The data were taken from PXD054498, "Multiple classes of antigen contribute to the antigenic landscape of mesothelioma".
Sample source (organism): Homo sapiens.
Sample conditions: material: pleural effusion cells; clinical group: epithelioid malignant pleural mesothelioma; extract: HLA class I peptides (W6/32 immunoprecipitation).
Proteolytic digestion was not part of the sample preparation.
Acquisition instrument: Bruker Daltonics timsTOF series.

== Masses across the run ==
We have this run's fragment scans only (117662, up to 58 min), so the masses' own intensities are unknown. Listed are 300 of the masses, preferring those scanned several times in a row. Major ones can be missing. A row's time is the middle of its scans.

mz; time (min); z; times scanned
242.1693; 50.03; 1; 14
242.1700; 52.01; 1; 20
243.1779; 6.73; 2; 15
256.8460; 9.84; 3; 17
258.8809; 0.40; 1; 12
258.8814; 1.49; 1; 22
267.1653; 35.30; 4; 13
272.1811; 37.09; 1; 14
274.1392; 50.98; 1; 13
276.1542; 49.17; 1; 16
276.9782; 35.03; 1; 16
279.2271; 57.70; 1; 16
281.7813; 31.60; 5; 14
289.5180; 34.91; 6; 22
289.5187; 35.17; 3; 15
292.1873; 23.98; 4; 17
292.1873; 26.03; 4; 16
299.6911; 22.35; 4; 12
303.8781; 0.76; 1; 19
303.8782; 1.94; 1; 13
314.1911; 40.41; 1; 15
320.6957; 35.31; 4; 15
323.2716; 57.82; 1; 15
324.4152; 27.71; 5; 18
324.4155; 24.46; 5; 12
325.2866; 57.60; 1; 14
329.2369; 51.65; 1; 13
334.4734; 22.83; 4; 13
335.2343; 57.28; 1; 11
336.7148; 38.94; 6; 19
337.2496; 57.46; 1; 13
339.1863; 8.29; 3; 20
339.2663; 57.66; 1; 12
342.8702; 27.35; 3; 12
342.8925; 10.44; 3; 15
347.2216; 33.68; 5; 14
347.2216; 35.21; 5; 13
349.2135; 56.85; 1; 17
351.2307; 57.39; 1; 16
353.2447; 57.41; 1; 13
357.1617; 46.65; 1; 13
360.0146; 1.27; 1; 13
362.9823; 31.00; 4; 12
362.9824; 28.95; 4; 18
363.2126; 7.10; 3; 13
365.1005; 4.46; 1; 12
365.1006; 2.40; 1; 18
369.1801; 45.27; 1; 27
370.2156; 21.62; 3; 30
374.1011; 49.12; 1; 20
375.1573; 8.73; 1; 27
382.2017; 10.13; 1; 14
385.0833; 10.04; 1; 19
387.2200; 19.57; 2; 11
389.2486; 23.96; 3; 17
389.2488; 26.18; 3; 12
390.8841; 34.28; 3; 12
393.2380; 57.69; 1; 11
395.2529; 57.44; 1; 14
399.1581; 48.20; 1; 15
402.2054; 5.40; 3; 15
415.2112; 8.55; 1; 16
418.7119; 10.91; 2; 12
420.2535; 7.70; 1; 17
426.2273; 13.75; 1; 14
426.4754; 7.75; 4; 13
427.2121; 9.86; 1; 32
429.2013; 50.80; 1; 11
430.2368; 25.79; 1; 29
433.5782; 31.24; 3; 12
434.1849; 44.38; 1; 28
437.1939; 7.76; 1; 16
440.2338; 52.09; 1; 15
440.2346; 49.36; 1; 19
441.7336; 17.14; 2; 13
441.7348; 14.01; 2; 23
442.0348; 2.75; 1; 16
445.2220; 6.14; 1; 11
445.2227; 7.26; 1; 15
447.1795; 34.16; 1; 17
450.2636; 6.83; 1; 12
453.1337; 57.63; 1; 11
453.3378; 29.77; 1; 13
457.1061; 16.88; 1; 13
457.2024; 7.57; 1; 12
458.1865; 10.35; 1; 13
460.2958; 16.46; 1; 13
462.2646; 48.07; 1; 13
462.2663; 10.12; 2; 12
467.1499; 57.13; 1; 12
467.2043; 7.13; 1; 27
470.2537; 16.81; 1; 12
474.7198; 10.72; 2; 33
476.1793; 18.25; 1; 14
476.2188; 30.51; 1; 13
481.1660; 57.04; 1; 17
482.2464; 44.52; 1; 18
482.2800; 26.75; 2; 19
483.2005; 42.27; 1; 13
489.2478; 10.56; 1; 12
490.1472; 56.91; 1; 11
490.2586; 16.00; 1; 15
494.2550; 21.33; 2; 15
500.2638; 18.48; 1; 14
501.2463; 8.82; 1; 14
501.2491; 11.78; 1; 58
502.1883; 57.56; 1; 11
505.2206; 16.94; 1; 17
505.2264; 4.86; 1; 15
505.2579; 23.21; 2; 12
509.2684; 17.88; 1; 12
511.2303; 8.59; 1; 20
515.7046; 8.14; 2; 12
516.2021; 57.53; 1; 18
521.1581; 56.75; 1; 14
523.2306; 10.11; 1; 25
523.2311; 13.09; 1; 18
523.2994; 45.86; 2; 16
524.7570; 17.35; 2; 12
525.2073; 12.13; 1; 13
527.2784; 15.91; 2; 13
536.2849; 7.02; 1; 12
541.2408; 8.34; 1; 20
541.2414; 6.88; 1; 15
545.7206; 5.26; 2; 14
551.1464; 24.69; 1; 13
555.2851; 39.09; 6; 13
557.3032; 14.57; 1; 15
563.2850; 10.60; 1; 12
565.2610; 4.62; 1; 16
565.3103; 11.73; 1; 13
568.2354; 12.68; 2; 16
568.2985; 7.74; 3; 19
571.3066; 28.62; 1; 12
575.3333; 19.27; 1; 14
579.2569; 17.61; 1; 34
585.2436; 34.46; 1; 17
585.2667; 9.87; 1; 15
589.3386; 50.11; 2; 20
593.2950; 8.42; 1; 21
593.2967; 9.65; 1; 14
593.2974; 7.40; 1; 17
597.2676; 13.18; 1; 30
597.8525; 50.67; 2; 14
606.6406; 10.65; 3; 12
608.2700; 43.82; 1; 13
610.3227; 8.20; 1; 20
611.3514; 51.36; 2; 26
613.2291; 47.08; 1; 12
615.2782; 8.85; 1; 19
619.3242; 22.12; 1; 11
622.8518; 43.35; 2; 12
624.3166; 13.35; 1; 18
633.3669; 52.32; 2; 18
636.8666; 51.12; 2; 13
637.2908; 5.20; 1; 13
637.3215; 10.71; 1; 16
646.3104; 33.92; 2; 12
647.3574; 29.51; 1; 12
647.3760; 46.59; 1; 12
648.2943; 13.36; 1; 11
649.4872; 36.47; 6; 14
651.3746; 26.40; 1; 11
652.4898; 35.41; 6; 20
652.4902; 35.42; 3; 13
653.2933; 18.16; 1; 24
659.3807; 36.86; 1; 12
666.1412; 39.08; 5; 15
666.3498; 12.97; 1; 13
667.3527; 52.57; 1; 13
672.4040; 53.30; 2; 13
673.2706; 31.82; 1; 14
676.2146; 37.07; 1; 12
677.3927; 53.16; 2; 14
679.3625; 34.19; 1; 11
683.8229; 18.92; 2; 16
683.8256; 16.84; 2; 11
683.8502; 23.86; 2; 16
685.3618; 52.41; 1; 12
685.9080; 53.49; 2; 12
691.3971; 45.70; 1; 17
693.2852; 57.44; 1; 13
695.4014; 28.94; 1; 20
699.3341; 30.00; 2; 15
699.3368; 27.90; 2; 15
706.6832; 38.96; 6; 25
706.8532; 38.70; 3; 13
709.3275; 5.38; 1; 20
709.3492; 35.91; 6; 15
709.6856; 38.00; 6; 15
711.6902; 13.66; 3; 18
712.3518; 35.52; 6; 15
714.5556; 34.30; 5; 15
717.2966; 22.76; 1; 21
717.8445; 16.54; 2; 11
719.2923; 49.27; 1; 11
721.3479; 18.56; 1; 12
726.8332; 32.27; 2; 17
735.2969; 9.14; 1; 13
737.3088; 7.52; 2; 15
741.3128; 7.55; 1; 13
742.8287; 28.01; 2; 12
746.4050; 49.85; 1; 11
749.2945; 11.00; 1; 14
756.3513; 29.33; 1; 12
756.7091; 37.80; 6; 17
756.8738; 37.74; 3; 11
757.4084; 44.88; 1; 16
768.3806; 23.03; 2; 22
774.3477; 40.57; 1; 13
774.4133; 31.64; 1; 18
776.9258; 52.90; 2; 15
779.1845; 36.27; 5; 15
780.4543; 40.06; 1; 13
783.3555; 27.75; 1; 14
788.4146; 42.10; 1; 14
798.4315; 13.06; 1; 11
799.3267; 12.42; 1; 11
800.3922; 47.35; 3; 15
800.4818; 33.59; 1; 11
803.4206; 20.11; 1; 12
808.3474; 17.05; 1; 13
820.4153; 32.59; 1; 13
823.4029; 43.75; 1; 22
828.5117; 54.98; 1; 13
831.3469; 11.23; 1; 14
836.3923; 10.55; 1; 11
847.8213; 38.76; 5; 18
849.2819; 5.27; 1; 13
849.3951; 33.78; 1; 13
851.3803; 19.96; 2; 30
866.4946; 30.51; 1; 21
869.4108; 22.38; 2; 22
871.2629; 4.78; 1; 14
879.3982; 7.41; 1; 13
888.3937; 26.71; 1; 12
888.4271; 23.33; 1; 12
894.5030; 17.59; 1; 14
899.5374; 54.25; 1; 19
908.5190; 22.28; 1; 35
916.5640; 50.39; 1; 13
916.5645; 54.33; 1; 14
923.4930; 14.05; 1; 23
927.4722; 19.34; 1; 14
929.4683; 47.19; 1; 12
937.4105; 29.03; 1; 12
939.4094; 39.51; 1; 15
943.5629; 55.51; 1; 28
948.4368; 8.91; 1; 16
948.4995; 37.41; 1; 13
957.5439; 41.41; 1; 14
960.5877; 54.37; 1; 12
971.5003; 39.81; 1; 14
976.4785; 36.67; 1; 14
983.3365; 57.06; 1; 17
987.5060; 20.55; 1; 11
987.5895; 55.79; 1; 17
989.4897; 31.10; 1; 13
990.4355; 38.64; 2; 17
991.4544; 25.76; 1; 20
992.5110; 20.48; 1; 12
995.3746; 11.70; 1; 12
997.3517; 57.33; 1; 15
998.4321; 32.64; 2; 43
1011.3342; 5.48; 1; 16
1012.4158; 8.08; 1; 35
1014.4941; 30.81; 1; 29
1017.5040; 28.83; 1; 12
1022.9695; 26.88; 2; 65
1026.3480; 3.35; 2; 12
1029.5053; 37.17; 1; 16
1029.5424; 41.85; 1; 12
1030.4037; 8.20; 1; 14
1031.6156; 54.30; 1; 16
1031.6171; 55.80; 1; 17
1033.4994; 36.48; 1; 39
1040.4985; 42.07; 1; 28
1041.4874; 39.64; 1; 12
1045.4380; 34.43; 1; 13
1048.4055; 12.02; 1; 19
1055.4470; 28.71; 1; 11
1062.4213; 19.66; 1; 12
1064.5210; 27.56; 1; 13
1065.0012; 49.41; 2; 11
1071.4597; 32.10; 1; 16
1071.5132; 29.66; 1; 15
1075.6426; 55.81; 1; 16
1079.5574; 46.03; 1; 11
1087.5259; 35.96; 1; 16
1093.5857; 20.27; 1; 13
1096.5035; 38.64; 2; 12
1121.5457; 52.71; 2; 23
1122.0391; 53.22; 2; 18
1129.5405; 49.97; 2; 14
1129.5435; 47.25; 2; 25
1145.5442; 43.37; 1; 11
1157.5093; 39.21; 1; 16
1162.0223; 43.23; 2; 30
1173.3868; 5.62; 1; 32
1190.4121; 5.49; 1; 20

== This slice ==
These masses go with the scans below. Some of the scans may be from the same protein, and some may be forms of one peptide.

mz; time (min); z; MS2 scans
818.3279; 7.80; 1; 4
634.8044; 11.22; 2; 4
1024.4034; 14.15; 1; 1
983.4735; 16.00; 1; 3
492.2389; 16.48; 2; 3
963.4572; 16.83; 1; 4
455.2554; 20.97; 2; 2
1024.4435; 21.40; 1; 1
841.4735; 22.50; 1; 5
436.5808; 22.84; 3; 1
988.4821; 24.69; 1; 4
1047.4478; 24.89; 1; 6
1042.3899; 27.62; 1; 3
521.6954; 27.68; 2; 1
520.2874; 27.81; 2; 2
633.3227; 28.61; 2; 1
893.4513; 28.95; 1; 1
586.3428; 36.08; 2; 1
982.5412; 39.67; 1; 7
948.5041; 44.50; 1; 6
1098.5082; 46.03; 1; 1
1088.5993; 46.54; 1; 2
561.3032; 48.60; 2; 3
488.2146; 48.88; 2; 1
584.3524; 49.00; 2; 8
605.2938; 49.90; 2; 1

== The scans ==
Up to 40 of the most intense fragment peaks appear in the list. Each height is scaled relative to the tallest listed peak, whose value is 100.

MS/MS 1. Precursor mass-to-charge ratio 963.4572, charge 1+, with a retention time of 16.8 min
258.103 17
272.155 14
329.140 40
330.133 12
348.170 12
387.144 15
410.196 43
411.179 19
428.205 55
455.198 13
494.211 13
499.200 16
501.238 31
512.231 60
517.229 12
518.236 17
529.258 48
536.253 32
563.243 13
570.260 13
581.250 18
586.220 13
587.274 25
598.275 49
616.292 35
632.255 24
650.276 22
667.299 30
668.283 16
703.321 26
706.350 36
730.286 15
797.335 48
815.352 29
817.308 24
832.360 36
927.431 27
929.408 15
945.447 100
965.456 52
Peak identities:
b2: 258.103
internal AVT: 272.155
b3: 329.140
y3: 348.170
b4-H2O: 410.196
b4-NH3: 411.179
b4: 428.205
b5-NH3: 512.231
y5-H2O: 518.236
b5: 529.258
y5: 536.253
b6-H2O: 598.275
b6: 616.292
b7: 703.321
y7: 706.350
b8-NH3: 815.352
b8: 832.360
precursor-H2O: 945.447
ID: QEAVTSSEL (very strong)
Source protein: GPI-anchor transamidase component PIGS (PIGS, Q96S52)

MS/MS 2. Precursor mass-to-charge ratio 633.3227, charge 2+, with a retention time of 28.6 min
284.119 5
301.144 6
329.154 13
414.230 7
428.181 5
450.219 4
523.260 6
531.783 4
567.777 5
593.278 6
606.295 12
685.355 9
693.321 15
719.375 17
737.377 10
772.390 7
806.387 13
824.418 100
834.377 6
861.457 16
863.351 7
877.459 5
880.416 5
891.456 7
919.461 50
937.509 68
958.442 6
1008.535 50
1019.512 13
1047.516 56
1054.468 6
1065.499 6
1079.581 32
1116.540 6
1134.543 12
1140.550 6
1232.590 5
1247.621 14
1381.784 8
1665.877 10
Peak identities:
y10-NH3++: 531.783
b11++: 567.777
b7: 685.355
y6-H2O: 719.375
y6: 737.377
b8: 772.390
y7: 824.418
a9: 891.456
b9: 919.461
y8: 937.509
y9: 1008.535
a10: 1019.512
b10: 1047.516
y10: 1079.581
b11-H2O: 1116.540
b11: 1134.543
ID: GEAAISRSFQSL (very strong)
Source protein: PDZ and LIM domain protein 2 (PDLIM2, Q96JY6)

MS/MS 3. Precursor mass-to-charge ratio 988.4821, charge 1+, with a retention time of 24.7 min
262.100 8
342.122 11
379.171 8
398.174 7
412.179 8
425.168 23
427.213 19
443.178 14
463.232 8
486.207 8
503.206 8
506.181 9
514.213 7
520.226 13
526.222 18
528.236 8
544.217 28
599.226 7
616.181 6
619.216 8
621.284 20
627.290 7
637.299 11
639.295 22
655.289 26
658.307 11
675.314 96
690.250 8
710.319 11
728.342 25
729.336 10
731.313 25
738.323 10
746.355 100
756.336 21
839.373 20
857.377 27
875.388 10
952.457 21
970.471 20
Peak identities:
internal PDE: 342.122
internal PDET: 443.178
y4: 463.232
internal PDETT: 544.217
a6: 627.290
b6: 655.289
y6: 675.314
y7-H2O: 728.342
y7-H2O isotope: 729.336
b7-H2O: 738.323
y7: 746.355
b7: 756.336
b8-H2O: 839.373
b8: 857.377
y8: 875.388
precursor-H2O: 970.471
ID: LEAPDETTL (very strong)
Source protein: Putative peptidyl-tRNA hydrolase PTRHD1 (PTRHD1, Q6GMV3)

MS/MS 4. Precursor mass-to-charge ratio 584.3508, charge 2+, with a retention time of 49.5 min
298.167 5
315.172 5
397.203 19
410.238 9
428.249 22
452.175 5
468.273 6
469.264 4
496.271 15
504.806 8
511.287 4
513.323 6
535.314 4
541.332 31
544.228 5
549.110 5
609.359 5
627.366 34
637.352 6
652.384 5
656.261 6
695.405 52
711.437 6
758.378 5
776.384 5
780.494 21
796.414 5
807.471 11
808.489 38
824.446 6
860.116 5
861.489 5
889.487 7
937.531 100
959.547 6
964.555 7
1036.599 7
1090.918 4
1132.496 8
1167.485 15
Peak identities:
internal PGIE: 397.203
b4-H2O: 410.238
b4: 428.249
b9++: 469.264
internal PGIEV: 496.271
b5: 541.332
y6-H2O: 609.359
y6: 627.366
b7: 695.405
a8: 780.494
b8: 808.489
b9: 937.531
b10: 1036.599
ID: GEKLLPGIEVL (very strong)
Source protein: Protein O-GlcNAcase (OGA, O60502)

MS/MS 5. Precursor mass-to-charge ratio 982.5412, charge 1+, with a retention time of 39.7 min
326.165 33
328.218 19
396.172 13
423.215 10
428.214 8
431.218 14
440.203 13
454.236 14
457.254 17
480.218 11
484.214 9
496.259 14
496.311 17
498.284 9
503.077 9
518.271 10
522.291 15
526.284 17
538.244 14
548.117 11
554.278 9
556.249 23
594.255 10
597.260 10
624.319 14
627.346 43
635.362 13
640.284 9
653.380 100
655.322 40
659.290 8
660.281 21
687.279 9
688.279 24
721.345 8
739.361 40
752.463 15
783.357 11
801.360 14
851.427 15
Peak identities:
internal EVP: 326.165
y3: 328.218
internal PVEP: 423.215
y4: 457.254
a5: 498.284
internal PVEPV: 522.291
b5: 526.284
y6-H2O: 635.362
y6: 653.380
b6: 655.322
y7: 752.463
b8: 851.427
ID: TEVPVEPVL (very strong)
Source protein: Pinin (PNN, Q9H307)

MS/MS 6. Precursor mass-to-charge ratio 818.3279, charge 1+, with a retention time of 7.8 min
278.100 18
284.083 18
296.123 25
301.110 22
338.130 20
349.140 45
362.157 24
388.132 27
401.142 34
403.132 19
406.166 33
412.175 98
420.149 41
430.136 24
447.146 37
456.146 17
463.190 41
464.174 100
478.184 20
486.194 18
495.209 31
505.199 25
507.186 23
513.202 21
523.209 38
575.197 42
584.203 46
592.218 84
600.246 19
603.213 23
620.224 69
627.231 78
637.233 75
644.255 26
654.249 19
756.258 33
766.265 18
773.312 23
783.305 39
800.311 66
Peak identities:
y2: 296.123
b3: 338.130
internal YGQ: 349.140
y3-H2O: 406.166
y4-H2O: 463.190
y4-NH3: 464.174
a5: 495.209
b5-H2O: 505.199
b5: 523.209
b6-NH3: 620.224
y5-NH3: 627.231
b6: 637.233
y5: 644.255
precursor-H2O: 800.311
ID: SSYGQNY (strong)

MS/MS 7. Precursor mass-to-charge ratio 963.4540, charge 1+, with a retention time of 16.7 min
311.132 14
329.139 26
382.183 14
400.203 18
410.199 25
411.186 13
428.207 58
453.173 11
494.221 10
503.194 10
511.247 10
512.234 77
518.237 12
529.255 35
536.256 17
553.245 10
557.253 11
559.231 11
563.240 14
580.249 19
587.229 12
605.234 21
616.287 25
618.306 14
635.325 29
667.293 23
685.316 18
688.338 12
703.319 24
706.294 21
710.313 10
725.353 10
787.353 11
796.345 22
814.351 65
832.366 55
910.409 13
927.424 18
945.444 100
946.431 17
The same precursor as scan 1 and at about the same time. Recurring here: scan 1's b3, b4, b5, b6, b7, b8 and y5.
Peak identities:
b3: 329.139
b4-H2O: 410.199
b4-NH3: 411.186
b4: 428.207
b5-H2O: 511.247
b5-NH3: 512.234
y5-H2O: 518.237
b5: 529.255
y5: 536.256
b6: 616.287
y6: 635.325
b7-H2O: 685.316
y7-H2O: 688.338
b7: 703.319
b8-H2O: 814.351
b8: 832.366
precursor-H2O: 945.444
precursor-NH3: 946.431
ID: QEAVTSSEL (very strong)
Source protein: GPI-anchor transamidase component PIGS (PIGS, Q96S52)

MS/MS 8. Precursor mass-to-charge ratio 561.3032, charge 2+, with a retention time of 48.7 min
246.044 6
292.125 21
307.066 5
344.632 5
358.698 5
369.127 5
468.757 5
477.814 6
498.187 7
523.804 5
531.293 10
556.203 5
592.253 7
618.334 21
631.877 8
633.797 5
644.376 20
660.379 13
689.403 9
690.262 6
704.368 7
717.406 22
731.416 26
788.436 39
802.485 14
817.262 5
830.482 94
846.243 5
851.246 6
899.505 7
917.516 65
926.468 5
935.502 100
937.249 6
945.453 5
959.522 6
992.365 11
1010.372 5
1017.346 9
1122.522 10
Peak identities:
y2: 292.125
internal VFQR: 531.293
b5: 618.334
y5: 660.379
a6: 689.403
b6: 717.406
y6: 788.436
a7: 802.485
b7: 830.482
b8-H2O: 899.505
b8: 917.516
y7: 935.502
ID: SVFQRVLSW (very strong)
Source protein: Rap1 GTPase-GDP dissociation stimulator 1 (RAP1GDS1, P52306)

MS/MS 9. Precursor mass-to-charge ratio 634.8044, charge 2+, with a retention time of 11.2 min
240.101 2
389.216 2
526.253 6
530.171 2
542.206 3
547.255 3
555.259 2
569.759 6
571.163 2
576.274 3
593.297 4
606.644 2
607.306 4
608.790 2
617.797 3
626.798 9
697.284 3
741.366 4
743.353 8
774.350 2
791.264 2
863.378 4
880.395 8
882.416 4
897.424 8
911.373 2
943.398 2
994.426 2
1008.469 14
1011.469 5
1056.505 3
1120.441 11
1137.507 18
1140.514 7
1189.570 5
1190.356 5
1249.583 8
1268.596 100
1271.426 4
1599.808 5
Peak identities:
y4: 526.253
b6: 743.353
b7-NH3: 863.378
b7: 880.395
y7: 897.424
y8-NH3: 994.426
b8: 1008.469
y8: 1011.469
b9: 1137.507
y9: 1140.514
precursor: 1268.596
ID: KENEELHQEL (very strong)
Source protein: Centrosomal protein of 89 kDa (CEP89, Q96ST8)

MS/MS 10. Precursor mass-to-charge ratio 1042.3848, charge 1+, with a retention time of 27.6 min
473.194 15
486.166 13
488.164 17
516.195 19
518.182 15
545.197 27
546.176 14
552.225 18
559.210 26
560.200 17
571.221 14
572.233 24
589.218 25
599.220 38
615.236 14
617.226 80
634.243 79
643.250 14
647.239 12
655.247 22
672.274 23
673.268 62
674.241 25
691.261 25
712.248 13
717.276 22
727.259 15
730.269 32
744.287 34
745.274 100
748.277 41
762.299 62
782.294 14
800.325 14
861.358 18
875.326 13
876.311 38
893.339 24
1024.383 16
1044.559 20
Peak identities:
b5-H2O: 545.197
b5-NH3: 546.176
b6-NH3: 617.226
b6: 634.243
b7-H2O: 673.268
b7-NH3: 674.241
b7: 691.261
b8-H2O: 744.287
b8-NH3: 745.274
b8: 762.299
b9-H2O: 875.326
b9-NH3: 876.311
b9: 893.339
precursor-H2O: 1024.383
ID: GEFDNAGAMM (strong)
Source protein: Serine/threonine-protein phosphatase PP1-alpha catalytic subunit (PPP1CA, P62136) (or a close relative)

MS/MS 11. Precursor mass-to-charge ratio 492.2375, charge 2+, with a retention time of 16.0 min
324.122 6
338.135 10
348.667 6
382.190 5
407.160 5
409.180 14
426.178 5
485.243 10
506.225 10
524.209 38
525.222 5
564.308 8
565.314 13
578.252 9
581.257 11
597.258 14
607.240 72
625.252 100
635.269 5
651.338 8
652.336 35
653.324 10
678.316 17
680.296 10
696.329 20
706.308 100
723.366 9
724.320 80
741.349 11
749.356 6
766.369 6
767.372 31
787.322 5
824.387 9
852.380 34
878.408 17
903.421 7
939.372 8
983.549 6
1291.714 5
Peak identities:
internal HAD: 324.122
b4: 409.180
b5: 524.209
a6: 597.258
b6-H2O: 607.240
b6: 625.252
a7: 696.329
b7-H2O: 706.308
b7: 724.320
y7-NH3: 766.369
a8: 824.387
b8: 852.380
ID: AEHADTVQL (very strong)
Source protein: Gamma-tubulin complex component 2 (TUBGCP2, Q9BSJ2)

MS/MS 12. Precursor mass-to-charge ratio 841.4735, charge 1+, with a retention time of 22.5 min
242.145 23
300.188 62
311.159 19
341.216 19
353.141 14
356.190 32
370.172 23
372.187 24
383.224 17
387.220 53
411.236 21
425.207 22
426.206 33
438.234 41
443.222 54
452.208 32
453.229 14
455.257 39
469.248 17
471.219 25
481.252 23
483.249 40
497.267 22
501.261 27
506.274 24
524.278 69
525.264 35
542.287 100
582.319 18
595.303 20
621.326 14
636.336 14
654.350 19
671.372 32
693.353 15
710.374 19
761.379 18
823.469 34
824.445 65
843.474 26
Peak identities:
b3: 242.145
y3: 300.188
b4: 341.216
internal AAVN: 356.190
internal NSPA: 370.172
internal AVNS: 372.187
y4: 387.220
b5-NH3: 438.234
b5: 455.257
y5-H2O: 483.249
y5: 501.261
b6-H2O: 524.278
b6-NH3: 525.264
b6: 542.287
y6-H2O: 582.319
b7-H2O: 621.326
y7: 671.372
b8-NH3: 693.353
b8: 710.374
precursor-NH3: 824.445
ID: VAAVNSPAL (strong)
Source protein: Solute carrier family 2, facilitated glucose transporter member 5 (SLC2A5, P22732)

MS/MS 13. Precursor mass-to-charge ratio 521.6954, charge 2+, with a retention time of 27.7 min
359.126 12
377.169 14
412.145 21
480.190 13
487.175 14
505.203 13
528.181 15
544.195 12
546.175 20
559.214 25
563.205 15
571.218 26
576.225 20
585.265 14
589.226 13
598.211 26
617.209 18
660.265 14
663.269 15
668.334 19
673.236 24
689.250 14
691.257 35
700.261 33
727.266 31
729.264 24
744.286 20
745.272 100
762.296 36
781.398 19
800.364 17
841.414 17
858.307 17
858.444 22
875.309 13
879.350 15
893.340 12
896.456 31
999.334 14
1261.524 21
Same neutral mass as scan 10, in a different charge state and at about the same time. Recurring here: scan 10's b7, b8 and b9.
Peak identities:
y5: 480.190
b5-NH3: 546.175
b5: 563.205
b6-NH3: 617.209
a7: 663.269
b7: 691.257
b8-H2O: 744.286
b8-NH3: 745.272
b8: 762.296
b9: 893.340
ID: GEFDNAGAMM (strong)
Source protein: Serine/threonine-protein phosphatase PP1-alpha catalytic subunit (PPP1CA, P62136) (or a close relative)

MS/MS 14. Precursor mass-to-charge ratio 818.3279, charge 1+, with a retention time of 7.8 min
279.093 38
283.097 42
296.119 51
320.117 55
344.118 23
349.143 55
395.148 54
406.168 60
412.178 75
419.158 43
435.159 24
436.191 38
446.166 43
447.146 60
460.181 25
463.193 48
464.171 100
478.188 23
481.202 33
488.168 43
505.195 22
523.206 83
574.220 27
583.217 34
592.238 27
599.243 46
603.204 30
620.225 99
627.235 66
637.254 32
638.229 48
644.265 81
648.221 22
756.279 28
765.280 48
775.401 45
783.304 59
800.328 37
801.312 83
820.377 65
Same precursor as scan 6 and at about the same time. Shared peaks include that scan's b5, y2 and y5.
Peak identities:
y2: 296.119
internal YGQ: 349.143
b4: 395.148
y3-H2O: 406.168
y4-H2O: 463.193
y4-NH3: 464.171
y4: 481.202
b5-H2O: 505.195
b5: 523.206
b6-NH3: 620.225
y5-NH3: 627.235
b6: 637.254
y5: 644.265
precursor-H2O: 800.328
precursor-NH3: 801.312
ID: SSYGQNY (strong)

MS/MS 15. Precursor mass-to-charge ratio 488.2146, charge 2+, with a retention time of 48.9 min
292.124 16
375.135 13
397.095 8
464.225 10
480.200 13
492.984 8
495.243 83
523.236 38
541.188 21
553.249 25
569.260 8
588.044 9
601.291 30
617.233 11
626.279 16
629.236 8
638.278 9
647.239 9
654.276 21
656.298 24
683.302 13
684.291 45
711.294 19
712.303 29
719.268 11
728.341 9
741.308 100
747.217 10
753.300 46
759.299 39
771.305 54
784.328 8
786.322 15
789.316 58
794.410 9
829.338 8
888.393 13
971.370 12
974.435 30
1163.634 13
Peak identities: no ion series assigned
ID: not identified

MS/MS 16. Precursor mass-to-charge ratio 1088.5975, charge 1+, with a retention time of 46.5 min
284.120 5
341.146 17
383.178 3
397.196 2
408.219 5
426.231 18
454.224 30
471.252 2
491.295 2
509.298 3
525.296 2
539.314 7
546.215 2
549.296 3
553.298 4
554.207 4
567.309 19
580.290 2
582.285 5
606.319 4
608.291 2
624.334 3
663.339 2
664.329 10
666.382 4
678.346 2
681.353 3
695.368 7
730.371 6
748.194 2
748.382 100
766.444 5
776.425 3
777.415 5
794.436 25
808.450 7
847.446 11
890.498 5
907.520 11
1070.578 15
Peak identities:
internal PAD: 284.120
internal PADG: 341.146
internal PADGI: 454.224
b5-H2O: 491.295
b5: 509.298
internal PADGIL: 567.309
y5: 580.290
b6-H2O: 606.319
b6: 624.334
b7-H2O: 663.339
b7-NH3: 664.329
b7: 681.353
y7-H2O: 730.371
y7: 748.382
a8: 766.444
b8-H2O: 776.425
b8-NH3: 777.415
b8: 794.436
y8: 847.446
b9-NH3: 890.498
b9: 907.520
precursor-H2O: 1070.578
ID: QLVPADGILY (very strong)
Source protein: Thymidine phosphorylase (TYMP, P19971)

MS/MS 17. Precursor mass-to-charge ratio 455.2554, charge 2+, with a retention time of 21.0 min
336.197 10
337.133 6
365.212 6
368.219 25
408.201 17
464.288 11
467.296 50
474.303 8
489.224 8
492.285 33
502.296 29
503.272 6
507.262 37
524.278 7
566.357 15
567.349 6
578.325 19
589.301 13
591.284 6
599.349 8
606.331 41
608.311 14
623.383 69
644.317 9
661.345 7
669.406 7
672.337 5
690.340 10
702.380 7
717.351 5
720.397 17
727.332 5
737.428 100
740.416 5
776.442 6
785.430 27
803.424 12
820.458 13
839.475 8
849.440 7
Peak identities:
internal VVH: 336.197
y3: 368.219
y4: 467.296
b6-H2O: 524.278
y5: 566.357
y6: 623.383
b7-H2O: 661.345
y7-NH3: 720.397
y7: 737.428
y8-H2O: 820.458
ID: ATNGVVHVI (strong)
Source protein: Transforming growth factor-beta-induced protein ig-h3 (TGFBI, Q15582) (or a close relative)

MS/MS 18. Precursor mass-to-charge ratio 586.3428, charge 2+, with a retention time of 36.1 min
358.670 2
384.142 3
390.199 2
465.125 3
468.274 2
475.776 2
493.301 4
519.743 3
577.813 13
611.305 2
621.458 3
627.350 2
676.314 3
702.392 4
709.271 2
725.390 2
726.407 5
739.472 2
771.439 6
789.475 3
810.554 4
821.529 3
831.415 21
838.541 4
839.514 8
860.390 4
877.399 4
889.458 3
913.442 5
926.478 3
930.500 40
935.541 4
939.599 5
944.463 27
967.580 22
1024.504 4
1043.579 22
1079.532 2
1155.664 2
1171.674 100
Peak identities:
b8-NH3++: 475.776
y5: 702.392
b6: 739.472
a7: 810.554
b7-NH3: 821.529
y6: 831.415
b7: 838.541
y7: 930.500
a8: 939.599
b8: 967.580
y8: 1043.579
precursor: 1171.674
ID: KLVERLVEW (very strong)
Source protein: Rap1 GTPase-GDP dissociation stimulator 1 (RAP1GDS1, P52306)

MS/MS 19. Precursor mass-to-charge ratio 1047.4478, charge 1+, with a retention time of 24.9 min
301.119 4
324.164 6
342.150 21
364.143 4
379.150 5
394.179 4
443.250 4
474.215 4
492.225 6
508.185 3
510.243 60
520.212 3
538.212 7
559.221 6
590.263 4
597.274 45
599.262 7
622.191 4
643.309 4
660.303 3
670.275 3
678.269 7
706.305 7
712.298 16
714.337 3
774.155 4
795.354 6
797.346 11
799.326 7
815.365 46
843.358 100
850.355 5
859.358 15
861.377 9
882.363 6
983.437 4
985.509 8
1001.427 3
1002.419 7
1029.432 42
Peak identities:
y2: 342.150
internal TFD: 364.143
y4-H2O: 492.225
y4: 510.243
b5: 538.212
y5: 597.274
b7: 706.305
y6: 712.298
a8: 815.365
b8: 843.358
y7: 859.358
precursor-H2O: 1029.432
ID: STFDSPAHW (very strong)
Source protein: Epidermal growth factor receptor (EGFR, P00533)

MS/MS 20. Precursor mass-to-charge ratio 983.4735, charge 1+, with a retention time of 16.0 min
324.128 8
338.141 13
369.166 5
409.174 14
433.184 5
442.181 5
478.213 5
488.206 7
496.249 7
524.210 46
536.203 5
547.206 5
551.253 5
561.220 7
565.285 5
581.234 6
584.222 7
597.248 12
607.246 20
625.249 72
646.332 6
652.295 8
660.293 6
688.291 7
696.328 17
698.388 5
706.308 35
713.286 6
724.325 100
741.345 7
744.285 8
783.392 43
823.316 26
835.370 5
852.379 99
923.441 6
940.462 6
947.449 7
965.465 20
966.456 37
Same neutral mass as scan 11, at another charge and at about the same time. The peaks in common include scan 11's b4, b5, b6, b7 and b8.
Peak identities:
internal HAD: 324.128
b3: 338.141
b4: 409.174
b5: 524.210
a6: 597.248
b6-H2O: 607.246
b6: 625.249
y6: 646.332
a7: 696.328
b7-H2O: 706.308
b7: 724.325
y7: 783.392
b8: 852.379
precursor-H2O: 965.465
precursor-NH3: 966.456
ID: AEHADTVQL (very strong)
Source protein: Gamma-tubulin complex component 2 (TUBGCP2, Q9BSJ2)

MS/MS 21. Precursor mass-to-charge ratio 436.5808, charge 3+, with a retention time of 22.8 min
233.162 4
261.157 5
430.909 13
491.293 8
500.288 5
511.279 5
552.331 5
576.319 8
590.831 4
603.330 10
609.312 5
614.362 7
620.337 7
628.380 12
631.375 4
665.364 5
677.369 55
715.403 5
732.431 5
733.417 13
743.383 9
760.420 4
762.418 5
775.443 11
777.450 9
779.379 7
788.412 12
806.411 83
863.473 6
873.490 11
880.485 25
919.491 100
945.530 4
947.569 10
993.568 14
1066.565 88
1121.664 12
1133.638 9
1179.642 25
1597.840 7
Peak identities:
internal IF-CO: 233.162
internal IF: 261.157
precursor-NH3+++: 430.909
b8-NH3++: 500.288
b9++: 552.331
y4: 576.319
b5-NH3: 614.362
b5: 631.375
y5: 677.369
b6-NH3: 715.403
b6: 732.431
y6-H2O: 788.412
y6: 806.411
y7: 919.491
y8: 1066.565
y9: 1179.642
ID: KIFLETRKSW (very strong)
Source protein: GPI-anchor transamidase component PIGS (PIGS, Q96S52)

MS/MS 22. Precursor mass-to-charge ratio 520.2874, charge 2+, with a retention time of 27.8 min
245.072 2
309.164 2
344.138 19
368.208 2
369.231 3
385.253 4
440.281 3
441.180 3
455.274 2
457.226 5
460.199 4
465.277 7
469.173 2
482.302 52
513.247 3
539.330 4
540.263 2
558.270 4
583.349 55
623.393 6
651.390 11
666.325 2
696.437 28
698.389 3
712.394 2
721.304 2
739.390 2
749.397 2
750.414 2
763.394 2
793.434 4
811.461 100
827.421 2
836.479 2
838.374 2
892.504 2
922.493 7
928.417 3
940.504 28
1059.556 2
Peak identities:
internal ED: 245.072
b3: 344.138
y3: 385.253
b4: 457.226
y4-NH3: 465.277
y4: 482.302
b5-H2O: 540.263
b5: 558.270
y5: 583.349
y6: 696.437
y7: 811.461
y8-H2O: 922.493
y8: 940.504
ID: VEDITPPRL (very strong)
Source protein: Gamma-tubulin complex component 2 (TUBGCP2, Q9BSJ2)

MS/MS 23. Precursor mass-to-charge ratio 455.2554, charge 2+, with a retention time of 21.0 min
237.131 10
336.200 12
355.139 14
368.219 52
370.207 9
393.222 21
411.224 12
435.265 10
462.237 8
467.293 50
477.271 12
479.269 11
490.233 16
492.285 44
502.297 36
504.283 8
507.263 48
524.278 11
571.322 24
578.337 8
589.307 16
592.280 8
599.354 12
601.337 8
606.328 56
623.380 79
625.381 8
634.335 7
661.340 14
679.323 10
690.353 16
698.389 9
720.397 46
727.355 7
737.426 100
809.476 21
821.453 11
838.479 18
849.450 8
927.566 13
The same precursor as scan 17 and at about the same time. Shared peaks include that scan's y3, y4, y6 and y7.
Peak identities:
internal VH: 237.131
internal VVH: 336.200
y3: 368.219
internal NGVV: 370.207
internal GVVH: 393.222
y8-NH3++: 411.224
internal VVHV: 435.265
y4: 467.293
b6-H2O: 524.278
y6: 623.380
b7-H2O: 661.340
y7-NH3: 720.397
y7: 737.426
y8-NH3: 821.453
y8: 838.479
ID: ATNGVVHVI (strong)
Source protein: Transforming growth factor-beta-induced protein ig-h3 (TGFBI, Q15582) (or a close relative)

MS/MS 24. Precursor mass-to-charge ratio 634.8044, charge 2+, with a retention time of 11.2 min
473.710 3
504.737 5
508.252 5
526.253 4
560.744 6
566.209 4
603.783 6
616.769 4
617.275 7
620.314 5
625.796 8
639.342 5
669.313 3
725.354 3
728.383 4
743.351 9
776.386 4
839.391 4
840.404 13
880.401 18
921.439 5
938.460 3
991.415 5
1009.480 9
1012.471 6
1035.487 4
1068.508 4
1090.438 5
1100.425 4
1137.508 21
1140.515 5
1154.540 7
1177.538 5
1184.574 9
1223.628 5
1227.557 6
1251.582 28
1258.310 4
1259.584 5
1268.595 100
Same precursor as scan 9 and at about the same time. Shared peaks include that scan's b6, b7, b9, y4 and y9.
Peak identities:
b8++: 504.737
y4-H2O: 508.252
y4: 526.253
b9-NH3++: 560.744
precursor-H2O++: 625.796
y5: 639.342
b6: 743.351
b7: 880.401
b9: 1137.508
y9: 1140.515
precursor: 1268.595
ID: KENEELHQEL (very strong)
Source protein: Centrosomal protein of 89 kDa (CEP89, Q96ST8)
Probable co-eluting peptide: LSEVNRTGTQY [z=2] - y6 725.354, y7 839.391, y8 938.460, y10 1154.540

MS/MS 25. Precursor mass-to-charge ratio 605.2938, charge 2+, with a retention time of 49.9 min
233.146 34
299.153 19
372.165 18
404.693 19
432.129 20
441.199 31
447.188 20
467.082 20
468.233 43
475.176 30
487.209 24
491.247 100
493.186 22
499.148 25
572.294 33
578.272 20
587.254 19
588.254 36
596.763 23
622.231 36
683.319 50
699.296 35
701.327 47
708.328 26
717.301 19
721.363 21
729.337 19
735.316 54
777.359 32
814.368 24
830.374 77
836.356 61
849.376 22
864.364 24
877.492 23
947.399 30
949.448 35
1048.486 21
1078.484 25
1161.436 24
Peak identities:
y2: 233.146
internal EIED: 487.209
y4-H2O: 491.247
internal EDTF: 493.186
precursor-NH3++: 596.763
b6-H2O: 683.319
b6: 701.327
b7-H2O: 830.374
y7-H2O: 836.356
y8-H2O: 949.448
b9: 1078.484
ID: IEIEDTFETL (strong)
Source protein: Transforming growth factor-beta-induced protein ig-h3 (TGFBI, Q15582)

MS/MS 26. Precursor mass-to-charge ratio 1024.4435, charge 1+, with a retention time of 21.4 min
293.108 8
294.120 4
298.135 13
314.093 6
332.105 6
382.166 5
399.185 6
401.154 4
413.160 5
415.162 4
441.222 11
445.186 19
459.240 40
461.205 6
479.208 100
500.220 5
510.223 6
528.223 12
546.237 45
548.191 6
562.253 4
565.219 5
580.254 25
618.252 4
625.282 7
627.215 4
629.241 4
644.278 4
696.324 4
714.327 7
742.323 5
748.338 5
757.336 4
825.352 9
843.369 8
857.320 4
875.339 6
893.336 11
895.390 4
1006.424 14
Peak identities:
y2-H2O: 293.108
internal PAE: 298.135
b3: 332.105
y3: 382.166
internal TPAE: 399.185
b4: 445.186
y4-H2O: 461.205
y4: 479.208
b5-H2O: 528.223
b5: 546.237
y5-H2O: 562.253
y5: 580.254
b6-H2O: 625.282
b7-H2O: 696.324
b7: 714.327
b8-H2O: 825.352
b8: 843.369
precursor-H2O: 1006.424
ID: DSELTPAEY (very strong)
Source protein: Mitotic spindle assembly checkpoint protein MAD1 (MAD1L1, Q9Y6D9)

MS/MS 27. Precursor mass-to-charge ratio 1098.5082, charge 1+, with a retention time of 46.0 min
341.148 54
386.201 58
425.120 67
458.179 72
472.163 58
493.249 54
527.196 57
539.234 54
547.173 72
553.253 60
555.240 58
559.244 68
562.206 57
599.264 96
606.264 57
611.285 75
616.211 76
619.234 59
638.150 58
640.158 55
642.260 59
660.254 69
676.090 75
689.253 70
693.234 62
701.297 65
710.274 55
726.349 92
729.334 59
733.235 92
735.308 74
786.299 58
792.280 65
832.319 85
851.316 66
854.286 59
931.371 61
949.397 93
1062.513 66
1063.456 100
Peak identities:
y4: 493.249
b5: 606.264
b6: 735.308
b8-H2O: 949.397
ID: LEPHEEMTL (strong)
Source protein: Cyclin-H (CCNH, P51946)

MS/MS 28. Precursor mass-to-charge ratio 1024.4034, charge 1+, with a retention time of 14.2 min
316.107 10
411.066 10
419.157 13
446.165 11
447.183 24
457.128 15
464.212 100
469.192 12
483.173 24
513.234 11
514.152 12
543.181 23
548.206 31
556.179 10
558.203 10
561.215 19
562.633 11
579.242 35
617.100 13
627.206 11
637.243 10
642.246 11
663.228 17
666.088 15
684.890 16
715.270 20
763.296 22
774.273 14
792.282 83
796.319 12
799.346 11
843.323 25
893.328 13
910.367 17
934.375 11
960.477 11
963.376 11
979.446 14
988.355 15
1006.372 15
Peak identities:
b4: 446.165
y4-NH3: 447.183
y4: 464.212
b5-H2O: 543.181
b5: 561.215
y5: 579.242
b7: 715.270
b8: 843.323
y8-NH3: 893.328
y8: 910.367
precursor-H2O: 1006.372
ID: NMEADPGQY (very strong)
Source protein: Basigin (BSG, P35613)

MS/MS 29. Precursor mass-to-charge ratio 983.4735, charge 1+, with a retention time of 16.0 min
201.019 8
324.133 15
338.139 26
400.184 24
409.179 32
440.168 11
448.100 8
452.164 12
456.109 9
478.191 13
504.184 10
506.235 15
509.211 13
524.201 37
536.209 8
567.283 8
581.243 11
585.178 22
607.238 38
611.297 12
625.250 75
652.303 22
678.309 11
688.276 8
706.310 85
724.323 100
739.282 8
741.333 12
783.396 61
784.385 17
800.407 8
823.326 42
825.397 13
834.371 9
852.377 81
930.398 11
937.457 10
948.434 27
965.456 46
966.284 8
Same precursor as scan 20 and at about the same time. Shared peaks include scan 20's b3, b4, b5, b6, b7, b8 and y7.
Peak identities:
b3: 338.139
b4: 409.179
b5: 524.201
b6-H2O: 607.238
b6: 625.250
b7-H2O: 706.310
b7: 724.323
y7: 783.396
b8-H2O: 834.371
b8: 852.377
precursor-H2O: 965.456
ID: AEHADTVQL (very strong)
Source protein: Gamma-tubulin complex component 2 (TUBGCP2, Q9BSJ2)

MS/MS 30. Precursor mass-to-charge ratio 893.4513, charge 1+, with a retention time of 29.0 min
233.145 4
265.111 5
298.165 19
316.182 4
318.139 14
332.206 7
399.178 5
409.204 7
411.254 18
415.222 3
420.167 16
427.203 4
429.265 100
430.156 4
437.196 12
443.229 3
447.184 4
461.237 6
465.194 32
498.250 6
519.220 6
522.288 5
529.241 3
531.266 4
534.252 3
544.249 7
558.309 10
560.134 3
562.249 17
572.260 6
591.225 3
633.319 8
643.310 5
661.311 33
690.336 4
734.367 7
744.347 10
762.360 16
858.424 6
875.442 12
Peak identities:
y2: 233.145
b2: 265.111
y3: 332.206
internal TAEP: 399.178
y4-H2O: 411.254
y4: 429.265
a4: 437.196
b4-H2O: 447.184
b4: 465.194
a5: 534.252
b5-H2O: 544.249
y5: 558.309
b5: 562.249
a6: 633.319
b6-H2O: 643.310
b6: 661.311
a7: 734.367
b7-H2O: 744.347
b7: 762.360
precursor-H2O: 875.442
ID: YTAEPVTL (very strong)
Source protein: Protein O-GlcNAcase (OGA, O60502)

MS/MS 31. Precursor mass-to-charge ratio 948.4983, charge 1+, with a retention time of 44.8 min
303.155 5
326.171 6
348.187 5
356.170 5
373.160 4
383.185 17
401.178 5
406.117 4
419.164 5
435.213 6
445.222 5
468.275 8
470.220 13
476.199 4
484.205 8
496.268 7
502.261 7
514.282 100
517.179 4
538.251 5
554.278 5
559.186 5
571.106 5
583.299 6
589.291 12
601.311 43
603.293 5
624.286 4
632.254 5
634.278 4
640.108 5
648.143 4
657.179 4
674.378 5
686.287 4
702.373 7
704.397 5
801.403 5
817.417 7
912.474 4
Peak identities:
b3: 348.187
internal PGLD: 383.185
y5-H2O: 496.268
y5: 514.282
y6-H2O: 583.299
b6: 589.291
y6: 601.311
a7: 674.378
b7: 702.373
ID: YAISPGLDI (very strong)
Source protein: Protein O-GlcNAcase (OGA, O60502)

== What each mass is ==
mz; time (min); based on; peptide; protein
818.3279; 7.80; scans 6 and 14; SSYGQNY; -
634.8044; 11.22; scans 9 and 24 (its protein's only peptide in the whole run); KENEELHQEL; CEP89 (rests on one peptide)
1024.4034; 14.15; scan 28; NMEADPGQY; BSG
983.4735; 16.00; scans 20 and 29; AEHADTVQL; TUBGCP2
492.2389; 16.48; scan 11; AEHADTVQL; TUBGCP2
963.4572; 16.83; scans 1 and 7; QEAVTSSEL; PIGS
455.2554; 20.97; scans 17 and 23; ATNGVVHVI; TGFBI (or a close relative)
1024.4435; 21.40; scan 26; DSELTPAEY; MAD1L1
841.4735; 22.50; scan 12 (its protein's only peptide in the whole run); VAAVNSPAL; SLC2A5 (rests on one peptide)
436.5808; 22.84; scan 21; KIFLETRKSW; PIGS
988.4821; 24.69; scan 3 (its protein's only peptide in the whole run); LEAPDETTL; PTRHD1 (rests on one peptide)
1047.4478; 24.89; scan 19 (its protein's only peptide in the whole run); STFDSPAHW; EGFR (rests on one peptide)
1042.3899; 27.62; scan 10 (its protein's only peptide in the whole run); GEFDNAGAMM; PPP1CA (or a close relative) (rests on one peptide)
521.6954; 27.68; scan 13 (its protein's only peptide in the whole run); GEFDNAGAMM; PPP1CA (or a close relative) (rests on one peptide)
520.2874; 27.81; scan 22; VEDITPPRL; TUBGCP2
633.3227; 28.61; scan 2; GEAAISRSFQSL; PDLIM2
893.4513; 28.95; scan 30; YTAEPVTL; OGA
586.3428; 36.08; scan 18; KLVERLVEW; RAP1GDS1
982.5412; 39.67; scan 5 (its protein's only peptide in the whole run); TEVPVEPVL; PNN (rests on one peptide)
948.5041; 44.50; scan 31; YAISPGLDI; OGA
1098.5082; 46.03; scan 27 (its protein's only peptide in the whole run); LEPHEEMTL; CCNH (rests on one peptide)
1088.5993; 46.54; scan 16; QLVPADGILY; TYMP
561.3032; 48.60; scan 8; SVFQRVLSW; RAP1GDS1
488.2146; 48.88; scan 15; unlabelled; -
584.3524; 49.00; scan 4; GEKLLPGIEVL; OGA
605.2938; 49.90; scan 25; IEIEDTFETL; TGFBI

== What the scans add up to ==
- Scans 1, 7 and 21: 2 peptides of GPI-anchor transamidase component PIGS (PIGS, Q96S52). These scans cover residues 492-500 and 539-548 of its 555 residues.
- Scans 4, 30 and 31: 3 peptides of Protein O-GlcNAcase (OGA, O60502). These scans cover residues 135-143, 238-248 and 548-555 of its 916 residues.
- Scans 8 and 18: 2 peptides of Rap1 GTPase-GDP dissociation stimulator 1 (RAP1GDS1, P52306). These scans cover residues 316-324 and 445-453 of its 607 residues.
- Scans 11, 20, 22 and 29: 2 peptides of Gamma-tubulin complex component 2 (TUBGCP2, Q9BSJ2). These scans cover residues 543-551 and 806-814 of its 902 residues.
- Scans 17, 23 and 25: 2 peptides of Transforming growth factor-beta-induced protein ig-h3 (TGFBI, Q15582). These scans cover residues 247-256 and 620-628 of its 683 residues. 1 of the peptides could also come from a close relative.